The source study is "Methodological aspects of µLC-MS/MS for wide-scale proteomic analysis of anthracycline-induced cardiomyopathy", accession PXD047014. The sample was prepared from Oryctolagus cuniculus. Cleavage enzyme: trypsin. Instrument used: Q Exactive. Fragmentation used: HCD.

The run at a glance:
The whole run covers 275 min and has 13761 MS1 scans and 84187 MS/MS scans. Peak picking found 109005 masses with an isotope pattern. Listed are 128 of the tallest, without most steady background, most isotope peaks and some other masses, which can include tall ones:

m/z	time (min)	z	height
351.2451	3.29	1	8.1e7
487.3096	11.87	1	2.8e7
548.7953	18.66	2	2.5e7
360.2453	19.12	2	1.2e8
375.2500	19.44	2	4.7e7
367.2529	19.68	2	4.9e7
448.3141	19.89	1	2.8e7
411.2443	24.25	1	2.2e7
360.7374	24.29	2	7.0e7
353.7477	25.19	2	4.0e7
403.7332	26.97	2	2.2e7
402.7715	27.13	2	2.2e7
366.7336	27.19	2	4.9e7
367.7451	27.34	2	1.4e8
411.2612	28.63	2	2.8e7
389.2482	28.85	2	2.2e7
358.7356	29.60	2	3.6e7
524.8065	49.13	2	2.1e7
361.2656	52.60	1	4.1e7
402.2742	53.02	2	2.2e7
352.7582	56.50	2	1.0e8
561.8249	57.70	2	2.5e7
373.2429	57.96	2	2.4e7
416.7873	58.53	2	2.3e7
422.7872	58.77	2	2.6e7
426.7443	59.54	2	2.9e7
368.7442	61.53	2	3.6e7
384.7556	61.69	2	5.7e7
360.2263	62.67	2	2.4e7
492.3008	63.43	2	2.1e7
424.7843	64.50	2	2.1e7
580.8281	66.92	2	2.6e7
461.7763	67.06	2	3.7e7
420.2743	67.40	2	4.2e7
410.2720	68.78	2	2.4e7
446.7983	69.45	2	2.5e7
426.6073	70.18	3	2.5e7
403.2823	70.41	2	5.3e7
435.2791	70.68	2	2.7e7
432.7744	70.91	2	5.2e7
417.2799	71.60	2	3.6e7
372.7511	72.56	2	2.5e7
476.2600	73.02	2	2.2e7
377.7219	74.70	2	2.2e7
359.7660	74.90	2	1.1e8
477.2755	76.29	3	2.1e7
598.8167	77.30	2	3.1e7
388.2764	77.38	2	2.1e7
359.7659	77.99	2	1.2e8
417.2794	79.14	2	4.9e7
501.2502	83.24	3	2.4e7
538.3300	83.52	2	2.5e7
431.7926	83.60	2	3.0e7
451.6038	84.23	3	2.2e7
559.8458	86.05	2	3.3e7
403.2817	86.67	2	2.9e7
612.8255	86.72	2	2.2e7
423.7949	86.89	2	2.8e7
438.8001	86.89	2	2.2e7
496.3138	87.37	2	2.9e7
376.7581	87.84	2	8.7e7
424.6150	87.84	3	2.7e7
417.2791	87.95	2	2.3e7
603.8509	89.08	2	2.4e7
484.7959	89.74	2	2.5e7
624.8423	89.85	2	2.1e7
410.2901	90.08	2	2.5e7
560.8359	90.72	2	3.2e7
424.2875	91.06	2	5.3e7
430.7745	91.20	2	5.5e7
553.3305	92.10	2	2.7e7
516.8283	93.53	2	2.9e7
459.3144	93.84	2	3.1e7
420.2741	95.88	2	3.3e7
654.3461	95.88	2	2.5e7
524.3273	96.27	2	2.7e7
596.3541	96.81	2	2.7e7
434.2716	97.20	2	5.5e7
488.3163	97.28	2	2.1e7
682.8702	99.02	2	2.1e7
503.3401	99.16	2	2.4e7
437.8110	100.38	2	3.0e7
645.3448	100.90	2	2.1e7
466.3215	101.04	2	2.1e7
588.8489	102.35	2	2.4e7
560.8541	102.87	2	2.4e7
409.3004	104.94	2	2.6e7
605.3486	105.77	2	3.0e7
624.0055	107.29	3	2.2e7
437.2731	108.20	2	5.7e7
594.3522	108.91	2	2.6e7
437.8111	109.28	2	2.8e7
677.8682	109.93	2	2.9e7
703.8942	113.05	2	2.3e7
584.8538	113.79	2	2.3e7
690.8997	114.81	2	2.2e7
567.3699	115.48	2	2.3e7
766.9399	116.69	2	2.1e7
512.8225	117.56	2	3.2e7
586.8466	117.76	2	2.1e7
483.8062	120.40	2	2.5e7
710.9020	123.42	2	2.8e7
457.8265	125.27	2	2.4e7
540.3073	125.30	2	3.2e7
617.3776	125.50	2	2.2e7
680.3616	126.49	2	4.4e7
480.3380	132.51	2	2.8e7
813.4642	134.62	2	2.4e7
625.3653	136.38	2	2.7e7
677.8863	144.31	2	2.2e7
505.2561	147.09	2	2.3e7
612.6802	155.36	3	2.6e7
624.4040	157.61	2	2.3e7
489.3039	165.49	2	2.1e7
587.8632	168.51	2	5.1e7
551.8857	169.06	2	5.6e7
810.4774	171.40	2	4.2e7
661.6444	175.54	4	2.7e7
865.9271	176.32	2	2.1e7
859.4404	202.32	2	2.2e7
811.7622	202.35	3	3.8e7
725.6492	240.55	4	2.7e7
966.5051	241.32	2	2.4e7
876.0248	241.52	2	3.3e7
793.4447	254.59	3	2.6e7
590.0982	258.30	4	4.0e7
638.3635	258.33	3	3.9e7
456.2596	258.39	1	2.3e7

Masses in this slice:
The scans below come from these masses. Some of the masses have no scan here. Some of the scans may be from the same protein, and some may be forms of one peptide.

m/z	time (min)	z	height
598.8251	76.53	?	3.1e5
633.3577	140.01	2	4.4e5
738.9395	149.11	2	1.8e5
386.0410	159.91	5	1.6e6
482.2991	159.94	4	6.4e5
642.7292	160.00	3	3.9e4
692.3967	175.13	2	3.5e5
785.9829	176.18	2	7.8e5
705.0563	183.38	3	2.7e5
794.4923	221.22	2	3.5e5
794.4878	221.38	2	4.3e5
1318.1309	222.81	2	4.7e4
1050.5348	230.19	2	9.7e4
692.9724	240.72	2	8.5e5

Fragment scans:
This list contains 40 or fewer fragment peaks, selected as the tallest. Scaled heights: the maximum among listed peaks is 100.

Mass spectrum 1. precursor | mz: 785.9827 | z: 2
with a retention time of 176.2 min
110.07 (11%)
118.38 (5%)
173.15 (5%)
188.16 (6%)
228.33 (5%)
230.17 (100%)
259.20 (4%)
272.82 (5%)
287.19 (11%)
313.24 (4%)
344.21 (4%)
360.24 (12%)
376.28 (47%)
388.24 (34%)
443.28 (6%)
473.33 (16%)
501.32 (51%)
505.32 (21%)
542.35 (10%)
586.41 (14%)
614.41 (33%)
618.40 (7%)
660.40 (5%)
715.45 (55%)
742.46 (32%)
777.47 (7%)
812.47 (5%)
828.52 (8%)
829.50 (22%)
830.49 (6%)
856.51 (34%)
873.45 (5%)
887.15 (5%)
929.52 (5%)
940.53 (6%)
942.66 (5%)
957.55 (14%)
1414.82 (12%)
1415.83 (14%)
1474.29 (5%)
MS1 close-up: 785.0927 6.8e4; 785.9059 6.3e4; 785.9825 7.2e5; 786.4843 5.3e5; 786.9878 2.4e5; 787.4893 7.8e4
Assignment: [TMT6plex]-GTLIQNPLEK[TMT6plex], 0.99
Protein: Fetuin B (FETUB, G1SEK8)
Peaks accounted for: [(376.28, "y(1)"), (505.32, "y(2)"), (618.40, "y(3)"), (715.45, "y(4)"), (829.50, "y(5)"), (957.55, "y(6)"), (287.19, "b(1)"), (388.24, "b(2)"), (501.32, "b(3)"), (614.41, "b(4)"), (742.46, "b(5)"), (856.51, "b(6)"), (812.47, "y(5)-NH3"), (940.53, "y(6)-NH3"), (259.20, "a(1)"), (360.24, "a(2)"), (473.33, "a(3)"), (586.41, "a(4)"), (828.52, "a(6)"), (777.47, "p-NH3^2"), (230.17, "tag ion")]

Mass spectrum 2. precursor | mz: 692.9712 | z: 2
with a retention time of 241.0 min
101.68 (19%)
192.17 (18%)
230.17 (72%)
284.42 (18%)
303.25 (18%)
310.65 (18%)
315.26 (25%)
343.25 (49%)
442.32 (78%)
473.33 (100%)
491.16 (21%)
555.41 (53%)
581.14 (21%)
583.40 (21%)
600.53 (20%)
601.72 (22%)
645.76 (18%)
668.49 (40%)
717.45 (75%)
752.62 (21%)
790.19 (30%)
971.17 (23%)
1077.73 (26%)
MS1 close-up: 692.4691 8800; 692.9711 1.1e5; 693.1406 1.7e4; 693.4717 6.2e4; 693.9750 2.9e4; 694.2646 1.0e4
Assignment: [TMT6plex]-LVILPFPK[TMT6plex], 0.98
Protein: Fetuin B (FETUB, G1SEK8)
Peaks accounted for: [(473.33, "y(2)"), (717.45, "y(4)"), (343.25, "b(1)"), (442.32, "b(2)"), (555.41, "b(3)"), (668.49, "b(4)"), (315.26, "a(1)"), (230.17, "tag ion")]

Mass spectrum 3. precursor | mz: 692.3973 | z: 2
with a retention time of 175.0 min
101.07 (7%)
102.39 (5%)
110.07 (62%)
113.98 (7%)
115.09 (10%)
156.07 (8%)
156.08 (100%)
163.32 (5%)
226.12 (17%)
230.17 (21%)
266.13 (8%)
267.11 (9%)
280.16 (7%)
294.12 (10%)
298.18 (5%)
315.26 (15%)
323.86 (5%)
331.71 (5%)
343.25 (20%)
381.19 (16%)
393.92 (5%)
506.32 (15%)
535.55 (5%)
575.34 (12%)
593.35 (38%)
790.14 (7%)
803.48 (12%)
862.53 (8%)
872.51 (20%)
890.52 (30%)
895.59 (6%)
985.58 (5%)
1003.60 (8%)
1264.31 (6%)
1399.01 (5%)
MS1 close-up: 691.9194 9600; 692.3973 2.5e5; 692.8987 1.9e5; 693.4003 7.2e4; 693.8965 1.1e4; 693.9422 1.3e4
Assignment: [TMT6plex]-IYSPLSLPQH, 0.99
Protein: ATP synthase F(0) complex subunit 8 (MT-ATP8, O79431)
Peaks accounted for: [(156.08, "y(1)"), (381.19, "y(3)"), (343.25, "b(1)"), (506.32, "b(2)"), (593.35, "b(3)"), (803.48, "b(5)"), (890.52, "b(6)"), (1003.60, "b(7)"), (266.13, "y(2)-H2O"), (267.11, "y(2)-NH3"), (575.34, "b(3)-H2O"), (872.51, "b(6)-H2O"), (315.26, "a(1)"), (862.53, "a(6)"), (226.12, "internal PQ"), (280.16, "internal SPL-H2O"), (298.18, "internal SPL"), (101.07, "imm(Q)"), (110.07, "imm(H)"), (230.17, "tag ion")]

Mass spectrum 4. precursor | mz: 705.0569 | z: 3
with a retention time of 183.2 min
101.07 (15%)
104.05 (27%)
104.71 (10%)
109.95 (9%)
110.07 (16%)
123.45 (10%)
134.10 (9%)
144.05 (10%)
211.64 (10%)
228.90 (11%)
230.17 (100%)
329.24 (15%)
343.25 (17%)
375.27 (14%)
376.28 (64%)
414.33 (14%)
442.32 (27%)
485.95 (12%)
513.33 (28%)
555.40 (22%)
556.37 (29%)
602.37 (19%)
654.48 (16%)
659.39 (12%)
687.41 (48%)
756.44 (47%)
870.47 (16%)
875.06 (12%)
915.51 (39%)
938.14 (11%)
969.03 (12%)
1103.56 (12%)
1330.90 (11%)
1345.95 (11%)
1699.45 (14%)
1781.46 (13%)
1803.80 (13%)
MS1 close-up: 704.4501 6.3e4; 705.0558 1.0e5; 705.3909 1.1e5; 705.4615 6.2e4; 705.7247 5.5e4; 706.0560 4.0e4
Assignment: [TMT6plex]-LVNMLDTVQDNQHK[TMT6plex], 0.99
Protein: Caveolae associated protein 2 (CAVIN2, G1TEA3)
Peaks accounted for: [(376.28, "y(1)"), (513.33, "y(2)"), (870.47, "y(5)"), (343.25, "b(1)"), (442.32, "b(2)"), (556.37, "b(3)"), (687.41, "b(4)"), (915.51, "b(6)"), (414.33, "a(2)"), (101.07, "imm(Q)"), (104.05, "imm(M)"), (110.07, "imm(H)"), (230.17, "tag ion")]

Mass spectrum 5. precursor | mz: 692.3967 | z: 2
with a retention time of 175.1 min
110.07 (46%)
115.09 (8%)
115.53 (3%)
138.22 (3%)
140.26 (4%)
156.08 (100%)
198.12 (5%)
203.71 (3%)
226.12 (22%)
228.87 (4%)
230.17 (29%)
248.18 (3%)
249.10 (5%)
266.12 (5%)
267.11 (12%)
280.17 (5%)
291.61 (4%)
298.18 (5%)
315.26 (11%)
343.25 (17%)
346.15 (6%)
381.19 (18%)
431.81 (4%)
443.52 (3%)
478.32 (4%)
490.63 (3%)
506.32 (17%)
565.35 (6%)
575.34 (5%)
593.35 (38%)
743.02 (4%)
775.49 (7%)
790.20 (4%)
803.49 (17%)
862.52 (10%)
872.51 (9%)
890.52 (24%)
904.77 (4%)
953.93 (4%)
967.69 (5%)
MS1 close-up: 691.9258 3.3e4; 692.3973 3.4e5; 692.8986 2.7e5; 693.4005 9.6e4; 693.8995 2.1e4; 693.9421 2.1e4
Same precursor as scan 3 and at about the same time. The peaks in common include scan 3's b(1), b(2), b(3), b(5), b(6), y(1) and y(3).
Assignment: [TMT6plex]-IYSPLSLPQH, 0.99
Protein: ATP synthase F(0) complex subunit 8 (MT-ATP8, O79431)
Peaks accounted for: [(156.08, "y(1)"), (381.19, "y(3)"), (343.25, "b(1)"), (506.32, "b(2)"), (593.35, "b(3)"), (803.49, "b(5)"), (890.52, "b(6)"), (266.12, "y(2)-H2O"), (267.11, "y(2)-NH3"), (575.34, "b(3)-H2O"), (872.51, "b(6)-H2O"), (315.26, "a(1)"), (478.32, "a(2)"), (565.35, "a(3)"), (775.49, "a(5)"), (862.52, "a(6)"), (198.12, "internal PQ-CO"), (226.12, "internal PQ"), (280.17, "internal SPL-H2O"), (298.18, "internal SPL"), (110.07, "imm(H)"), (230.17, "tag ion")]

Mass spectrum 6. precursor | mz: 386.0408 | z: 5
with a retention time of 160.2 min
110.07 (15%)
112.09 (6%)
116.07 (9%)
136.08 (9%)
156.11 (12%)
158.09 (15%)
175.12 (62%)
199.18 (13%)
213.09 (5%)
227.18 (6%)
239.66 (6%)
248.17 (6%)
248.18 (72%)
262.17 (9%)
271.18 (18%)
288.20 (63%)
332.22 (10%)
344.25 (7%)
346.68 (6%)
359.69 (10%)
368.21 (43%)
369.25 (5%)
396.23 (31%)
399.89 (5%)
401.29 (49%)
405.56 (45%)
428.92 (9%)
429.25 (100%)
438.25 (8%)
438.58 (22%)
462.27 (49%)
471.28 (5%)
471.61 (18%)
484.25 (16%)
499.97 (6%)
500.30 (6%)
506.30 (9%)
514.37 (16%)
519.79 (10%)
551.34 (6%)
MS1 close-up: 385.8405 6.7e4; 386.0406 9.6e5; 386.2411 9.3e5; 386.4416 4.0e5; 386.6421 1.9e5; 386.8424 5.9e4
Assignment: [TMT6plex]-LNERIIATSQGLLIR, 0.90
Protein: Semaphorin-3C (SEMA3C, A0A5F9DAB9)
Peaks accounted for: [(175.12, "y(1)"), (288.20, "y(2)"), (401.29, "y(3)"), (514.37, "y(4)"), (158.09, "y(1)-NH3"), (271.18, "y(2)-NH3"), (471.28, "y(9)-NH3^2"), (112.09, "imm(R-NH3)")]

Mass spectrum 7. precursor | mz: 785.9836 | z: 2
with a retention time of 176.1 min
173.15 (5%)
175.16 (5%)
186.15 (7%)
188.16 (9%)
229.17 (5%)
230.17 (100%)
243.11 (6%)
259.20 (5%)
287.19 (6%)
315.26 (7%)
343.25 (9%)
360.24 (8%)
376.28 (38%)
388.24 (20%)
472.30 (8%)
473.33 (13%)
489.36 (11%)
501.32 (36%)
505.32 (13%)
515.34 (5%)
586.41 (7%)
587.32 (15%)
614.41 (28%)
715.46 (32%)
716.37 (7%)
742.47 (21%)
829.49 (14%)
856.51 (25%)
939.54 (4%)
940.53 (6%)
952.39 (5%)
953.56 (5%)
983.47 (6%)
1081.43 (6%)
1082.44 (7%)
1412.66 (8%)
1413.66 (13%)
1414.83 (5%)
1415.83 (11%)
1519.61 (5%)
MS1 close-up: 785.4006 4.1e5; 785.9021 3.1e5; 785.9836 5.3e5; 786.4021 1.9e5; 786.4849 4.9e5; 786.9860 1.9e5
The same precursor as scan 1 and at about the same time. The peaks in common include that scan's b(3), b(4), b(5), b(6), y(1), y(2), y(4) and y(5).
Assignment: [TMT6plex]-GTLIQNPLEK[TMT6plex], 0.99
Protein: Fetuin B (FETUB, G1SEK8)
Peaks accounted for: [(376.28, "y(1)"), (505.32, "y(2)"), (715.46, "y(4)"), (829.49, "y(5)"), (287.19, "b(1)"), (388.24, "b(2)"), (501.32, "b(3)"), (614.41, "b(4)"), (742.47, "b(5)"), (856.51, "b(6)"), (953.56, "b(7)"), (939.54, "y(6)-H2O"), (940.53, "y(6)-NH3"), (259.20, "a(1)"), (360.24, "a(2)"), (473.33, "a(3)"), (586.41, "a(4)"), (243.11, "internal QN"), (230.17, "tag ion")]
Probable second peptide in the scan: [TMT6plex]-LEDEC[Methylthio]SELK[TMT6plex] (2+), giving b(2) 472.30, y(2) 489.36, b(3) 587.32, b(4) 716.37, b(6) 952.39, y(6) 983.47, b(7) 1081.43

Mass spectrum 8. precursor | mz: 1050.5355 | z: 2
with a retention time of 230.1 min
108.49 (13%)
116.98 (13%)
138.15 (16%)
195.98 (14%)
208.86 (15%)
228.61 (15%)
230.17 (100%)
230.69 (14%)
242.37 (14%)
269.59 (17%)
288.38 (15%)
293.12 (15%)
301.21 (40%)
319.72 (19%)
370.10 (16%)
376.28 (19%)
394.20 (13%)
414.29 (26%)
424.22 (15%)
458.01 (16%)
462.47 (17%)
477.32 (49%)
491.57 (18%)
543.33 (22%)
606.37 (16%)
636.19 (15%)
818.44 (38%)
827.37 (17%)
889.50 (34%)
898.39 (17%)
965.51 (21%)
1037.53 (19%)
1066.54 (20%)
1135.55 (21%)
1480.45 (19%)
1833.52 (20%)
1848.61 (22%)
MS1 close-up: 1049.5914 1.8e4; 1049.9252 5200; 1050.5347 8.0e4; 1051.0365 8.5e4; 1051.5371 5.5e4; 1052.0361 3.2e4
Assignment: [TMT6plex]-ALESTSFPC[Methylthio]PWETK[TMT6plex], 0.99
Protein: ATP synthase F(0) complex subunit 8 (MT-ATP8, O79431)
Peaks accounted for: [(376.28, "y(1)"), (477.32, "y(2)"), (606.37, "y(3)"), (889.50, "y(5)"), (1135.55, "y(7)"), (301.21, "b(1)"), (414.29, "b(2)"), (543.33, "b(3)"), (818.44, "b(6)"), (965.51, "b(7)"), (230.17, "tag ion")]

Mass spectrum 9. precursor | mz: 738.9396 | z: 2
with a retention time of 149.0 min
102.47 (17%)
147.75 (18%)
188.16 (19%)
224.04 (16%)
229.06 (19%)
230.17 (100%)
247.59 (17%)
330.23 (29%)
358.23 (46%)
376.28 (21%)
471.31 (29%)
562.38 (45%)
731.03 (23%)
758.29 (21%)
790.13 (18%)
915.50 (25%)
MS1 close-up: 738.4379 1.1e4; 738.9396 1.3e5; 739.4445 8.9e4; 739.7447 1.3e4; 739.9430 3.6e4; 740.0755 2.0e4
Assignment: [TMT6plex]-QISLEDSVK[TMT6plex], 0.70
Protein: Caveolae associated protein 2 (CAVIN2, G1TEA3), if the peptide is right
Peaks accounted for: [(376.28, "y(1)"), (562.38, "y(3)"), (358.23, "b(1)"), (471.31, "b(2)"), (915.50, "b(6)"), (330.23, "a(1)"), (230.17, "tag ion")]

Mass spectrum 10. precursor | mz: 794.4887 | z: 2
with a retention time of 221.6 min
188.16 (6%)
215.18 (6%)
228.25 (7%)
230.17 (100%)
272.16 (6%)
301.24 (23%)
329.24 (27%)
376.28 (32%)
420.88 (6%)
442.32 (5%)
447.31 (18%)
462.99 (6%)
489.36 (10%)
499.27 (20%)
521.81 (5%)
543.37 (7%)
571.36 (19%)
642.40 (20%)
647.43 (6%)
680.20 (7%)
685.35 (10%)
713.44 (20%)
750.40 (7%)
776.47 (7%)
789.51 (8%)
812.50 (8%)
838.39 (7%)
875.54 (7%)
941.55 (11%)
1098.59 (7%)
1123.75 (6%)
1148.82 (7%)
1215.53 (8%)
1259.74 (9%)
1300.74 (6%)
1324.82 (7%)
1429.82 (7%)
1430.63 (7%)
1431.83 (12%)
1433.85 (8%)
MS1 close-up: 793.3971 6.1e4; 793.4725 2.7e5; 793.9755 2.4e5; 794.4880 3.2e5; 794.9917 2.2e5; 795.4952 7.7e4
Assignment: [TMT6plex]-VLEAAVESLAK[TMT6plex], 0.99
Protein: Fetuin B (FETUB, G1SEK8)
Peaks accounted for: [(376.28, "y(1)"), (447.31, "y(2)"), (647.43, "y(4)"), (776.47, "y(5)"), (875.54, "y(6)"), (1259.74, "y(10)"), (329.24, "b(1)"), (442.32, "b(2)"), (571.36, "b(3)"), (642.40, "b(4)"), (713.44, "b(5)"), (812.50, "b(6)"), (941.55, "b(7)"), (301.24, "a(1)"), (543.37, "a(3)"), (272.16, "internal SLA"), (230.17, "tag ion")]

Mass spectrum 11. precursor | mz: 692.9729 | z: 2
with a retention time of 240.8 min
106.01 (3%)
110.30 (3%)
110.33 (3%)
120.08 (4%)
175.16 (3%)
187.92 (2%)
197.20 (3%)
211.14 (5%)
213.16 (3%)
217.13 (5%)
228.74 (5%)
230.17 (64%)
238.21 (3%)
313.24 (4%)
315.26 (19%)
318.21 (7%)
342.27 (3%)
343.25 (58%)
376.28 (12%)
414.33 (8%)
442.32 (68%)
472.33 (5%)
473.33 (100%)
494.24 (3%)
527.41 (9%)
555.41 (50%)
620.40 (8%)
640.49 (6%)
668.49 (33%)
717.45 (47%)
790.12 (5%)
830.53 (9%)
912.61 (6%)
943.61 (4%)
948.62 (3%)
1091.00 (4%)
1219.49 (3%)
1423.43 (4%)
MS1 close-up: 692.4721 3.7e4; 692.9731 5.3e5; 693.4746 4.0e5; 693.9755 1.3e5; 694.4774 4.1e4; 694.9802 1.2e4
Same precursor as scan 2 and at about the same time. Recurring here: scan 2's b(1), b(2), b(3), b(4), y(2) and y(4).
Assignment: [TMT6plex]-LVILPFPK[TMT6plex], 0.99
Protein: Fetuin B (FETUB, G1SEK8)
Peaks accounted for: [(376.28, "y(1)"), (473.33, "y(2)"), (620.40, "y(3)"), (717.45, "y(4)"), (830.53, "y(5)"), (943.61, "y(6)"), (343.25, "b(1)"), (442.32, "b(2)"), (555.41, "b(3)"), (668.49, "b(4)"), (912.61, "b(6)"), (315.26, "a(1)"), (414.33, "a(2)"), (527.41, "a(3)"), (640.49, "a(4)"), (211.14, "internal LP"), (213.16, "internal VI"), (120.08, "imm(F)"), (230.17, "tag ion")]

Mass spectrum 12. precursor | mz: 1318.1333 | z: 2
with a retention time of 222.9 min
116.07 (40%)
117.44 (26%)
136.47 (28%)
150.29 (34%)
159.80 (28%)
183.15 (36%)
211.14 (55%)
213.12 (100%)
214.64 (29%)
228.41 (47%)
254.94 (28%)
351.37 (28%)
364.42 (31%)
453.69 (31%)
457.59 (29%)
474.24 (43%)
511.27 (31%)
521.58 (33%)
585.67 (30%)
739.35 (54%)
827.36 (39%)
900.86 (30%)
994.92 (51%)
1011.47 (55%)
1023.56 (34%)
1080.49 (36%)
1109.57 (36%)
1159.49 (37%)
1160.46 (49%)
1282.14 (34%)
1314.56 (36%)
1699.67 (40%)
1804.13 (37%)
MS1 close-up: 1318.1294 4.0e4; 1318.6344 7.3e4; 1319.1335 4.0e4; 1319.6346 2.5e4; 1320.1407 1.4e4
Assignment: [TMT6plex]-EDQHSGQC[Methylthio]PGPAQNFDPLILPP, 0.90
Protein: Fetuin B (FETUB, G1SEK8)
Peaks accounted for: [(116.07, "y(1)"), (213.12, "y(2)"), (474.24, "b(2)"), (739.35, "b(4)"), (1011.47, "b(7)"), (1160.46, "b(8)")]

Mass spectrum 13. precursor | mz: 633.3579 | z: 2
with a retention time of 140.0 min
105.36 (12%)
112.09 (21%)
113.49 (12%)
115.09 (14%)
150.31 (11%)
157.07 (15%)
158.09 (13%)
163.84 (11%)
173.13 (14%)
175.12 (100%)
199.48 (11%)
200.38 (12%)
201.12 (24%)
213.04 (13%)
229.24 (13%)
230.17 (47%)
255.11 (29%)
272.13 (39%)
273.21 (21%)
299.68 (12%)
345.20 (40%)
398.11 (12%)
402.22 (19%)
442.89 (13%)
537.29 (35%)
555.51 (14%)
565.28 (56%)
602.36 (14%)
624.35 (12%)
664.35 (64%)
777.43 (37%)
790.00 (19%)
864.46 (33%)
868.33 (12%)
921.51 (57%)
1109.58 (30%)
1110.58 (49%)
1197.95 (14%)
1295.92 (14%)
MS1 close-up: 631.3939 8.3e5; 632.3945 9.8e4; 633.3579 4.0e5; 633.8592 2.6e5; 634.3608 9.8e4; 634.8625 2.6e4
Assignment: [TMT6plex]-DGYVLSLNR, 0.99
Protein: Fetuin B (FETUB, G1SEK8)
Peaks accounted for: [(175.12, "y(1)"), (602.36, "y(5)"), (921.51, "y(8)"), (345.20, "b(1)"), (402.22, "b(2)"), (565.28, "b(3)"), (664.35, "b(4)"), (777.43, "b(5)"), (864.46, "b(6)"), (158.09, "y(1)-NH3"), (272.13, "y(2)-NH3"), (537.29, "a(3)"), (624.35, "p-H2O^2"), (173.13, "internal LS-CO"), (201.12, "internal LS"), (112.09, "imm(R-NH3)"), (230.17, "tag ion")]

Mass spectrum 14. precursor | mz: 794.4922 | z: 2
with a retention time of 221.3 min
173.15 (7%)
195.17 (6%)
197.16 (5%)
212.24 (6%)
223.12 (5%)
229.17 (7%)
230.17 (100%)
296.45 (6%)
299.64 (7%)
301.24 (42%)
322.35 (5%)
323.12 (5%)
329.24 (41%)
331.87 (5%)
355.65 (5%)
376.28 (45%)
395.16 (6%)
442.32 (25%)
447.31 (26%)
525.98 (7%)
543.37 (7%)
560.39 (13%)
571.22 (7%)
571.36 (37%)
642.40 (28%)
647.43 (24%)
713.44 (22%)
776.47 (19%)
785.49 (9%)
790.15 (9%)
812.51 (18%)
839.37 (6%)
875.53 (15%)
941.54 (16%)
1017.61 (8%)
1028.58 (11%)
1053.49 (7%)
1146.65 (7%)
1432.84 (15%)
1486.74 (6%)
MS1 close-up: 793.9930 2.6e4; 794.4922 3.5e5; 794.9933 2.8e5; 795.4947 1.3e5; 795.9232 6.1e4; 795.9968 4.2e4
The same precursor as scan 10 and at about the same time. The peaks in common include that scan's b(5), b(6), b(7), y(1), y(2), y(4), y(5) and y(6).
Assignment: [TMT6plex]-VLEAAVESLAK[TMT6plex], 0.99
Protein: Fetuin B (FETUB, G1SEK8)
Peaks accounted for: [(376.28, "y(1)"), (447.31, "y(2)"), (560.39, "y(3)"), (647.43, "y(4)"), (776.47, "y(5)"), (875.53, "y(6)"), (1017.61, "y(8)"), (1146.65, "y(9)"), (329.24, "b(1)"), (442.32, "b(2)"), (571.36, "b(3)"), (642.40, "b(4)"), (713.44, "b(5)"), (812.51, "b(6)"), (941.54, "b(7)"), (1028.58, "b(8)"), (301.24, "a(1)"), (543.37, "a(3)"), (785.49, "p-H2O^2"), (230.17, "tag ion")]

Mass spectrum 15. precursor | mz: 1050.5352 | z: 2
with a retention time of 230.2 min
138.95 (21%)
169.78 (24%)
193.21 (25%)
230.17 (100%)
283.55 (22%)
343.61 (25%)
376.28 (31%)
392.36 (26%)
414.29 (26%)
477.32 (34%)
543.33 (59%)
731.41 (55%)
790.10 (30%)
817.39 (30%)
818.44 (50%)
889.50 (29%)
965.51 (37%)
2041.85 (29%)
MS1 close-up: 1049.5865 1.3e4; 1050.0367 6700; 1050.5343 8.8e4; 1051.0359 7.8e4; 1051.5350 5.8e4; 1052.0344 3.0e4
The same precursor as scan 8 and at about the same time. Recurring here: that scan's b(2), b(3), b(6), b(7), y(1), y(2) and y(5).
Assignment: [TMT6plex]-ALESTSFPC[Methylthio]PWETK[TMT6plex], 0.99
Protein: ATP synthase F(0) complex subunit 8 (MT-ATP8, O79431)
Peaks accounted for: [(376.28, "y(1)"), (477.32, "y(2)"), (889.50, "y(5)"), (414.29, "b(2)"), (543.33, "b(3)"), (731.41, "b(5)"), (818.44, "b(6)"), (965.51, "b(7)"), (230.17, "tag ion")]

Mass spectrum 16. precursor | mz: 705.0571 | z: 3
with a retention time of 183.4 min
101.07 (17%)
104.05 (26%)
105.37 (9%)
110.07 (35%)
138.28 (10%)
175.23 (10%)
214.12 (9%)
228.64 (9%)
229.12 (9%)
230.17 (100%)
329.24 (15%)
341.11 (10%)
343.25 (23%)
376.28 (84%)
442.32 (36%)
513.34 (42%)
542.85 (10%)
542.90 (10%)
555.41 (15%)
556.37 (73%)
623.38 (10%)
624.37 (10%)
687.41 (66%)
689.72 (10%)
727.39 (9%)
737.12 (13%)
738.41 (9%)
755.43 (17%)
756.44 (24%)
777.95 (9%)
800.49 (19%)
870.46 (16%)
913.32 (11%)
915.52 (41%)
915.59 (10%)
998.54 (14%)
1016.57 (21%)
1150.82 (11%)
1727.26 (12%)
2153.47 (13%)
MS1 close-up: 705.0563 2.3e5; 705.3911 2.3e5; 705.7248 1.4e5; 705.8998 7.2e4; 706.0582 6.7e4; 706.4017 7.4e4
Same precursor as scan 4 and at about the same time. The peaks in common include scan 4's b(1), b(2), b(3), b(4), b(6), y(1), y(2) and y(5).
Assignment: [TMT6plex]-LVNMLDTVQDNQHK[TMT6plex], 0.99
Protein: Caveolae associated protein 2 (CAVIN2, G1TEA3)
Peaks accounted for: [(376.28, "y(1)"), (513.34, "y(2)"), (755.43, "y(4)"), (870.46, "y(5)"), (343.25, "b(1)"), (442.32, "b(2)"), (556.37, "b(3)"), (687.41, "b(4)"), (800.49, "b(5)"), (915.52, "b(6)"), (1016.57, "b(7)"), (623.38, "y(3)-H2O"), (624.37, "y(3)-NH3"), (738.41, "y(4)-NH3"), (214.12, "internal VN"), (229.12, "internal LD"), (101.07, "imm(Q)"), (104.05, "imm(M)"), (110.07, "imm(H)"), (230.17, "tag ion")]

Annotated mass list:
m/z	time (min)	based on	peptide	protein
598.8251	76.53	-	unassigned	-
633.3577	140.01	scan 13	[TMT6plex]-DGYVLSLNR	FETUB
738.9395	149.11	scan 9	[TMT6plex]-QISLEDSVK[TMT6plex] (uncertain)	CAVIN2, if the peptide is right
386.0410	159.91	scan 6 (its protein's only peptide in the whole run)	[TMT6plex]-LNERIIATSQGLLIR	SEMA3C (rests on one peptide)
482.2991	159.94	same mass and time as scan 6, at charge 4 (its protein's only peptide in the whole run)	[TMT6plex]-LNERIIATSQGLLIR	SEMA3C (rests on one peptide)
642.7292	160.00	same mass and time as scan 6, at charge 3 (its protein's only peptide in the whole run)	[TMT6plex]-LNERIIATSQGLLIR	SEMA3C (rests on one peptide)
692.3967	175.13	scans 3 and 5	[TMT6plex]-IYSPLSLPQH	MT-ATP8
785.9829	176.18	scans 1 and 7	[TMT6plex]-GTLIQNPLEK[TMT6plex]	FETUB
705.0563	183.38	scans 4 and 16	[TMT6plex]-LVNMLDTVQDNQHK[TMT6plex]	CAVIN2
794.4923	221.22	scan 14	[TMT6plex]-VLEAAVESLAK[TMT6plex]	FETUB
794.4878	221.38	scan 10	[TMT6plex]-VLEAAVESLAK[TMT6plex]	FETUB
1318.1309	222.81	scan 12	[TMT6plex]-EDQHSGQC[Methylthio]PGPAQNFDPLILPP	FETUB
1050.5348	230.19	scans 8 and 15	[TMT6plex]-ALESTSFPC[Methylthio]PWETK[TMT6plex]	MT-ATP8
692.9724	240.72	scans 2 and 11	[TMT6plex]-LVILPFPK[TMT6plex]	FETUB

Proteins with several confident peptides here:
- Scans 1, 2, 7, 10, 11, 12, 13 and 14: 5 peptides of Fetuin B (FETUB, G1SEK8). These scans cover residues 91-99, 200-210, 271-280 and 388-417 of its 417 residues.
- Scans 3, 5, 8 and 15: 2 peptides of ATP synthase F(0) complex subunit 8 (MT-ATP8, O79431). These scans cover residues 41-54 and 58-67 of its 67 residues.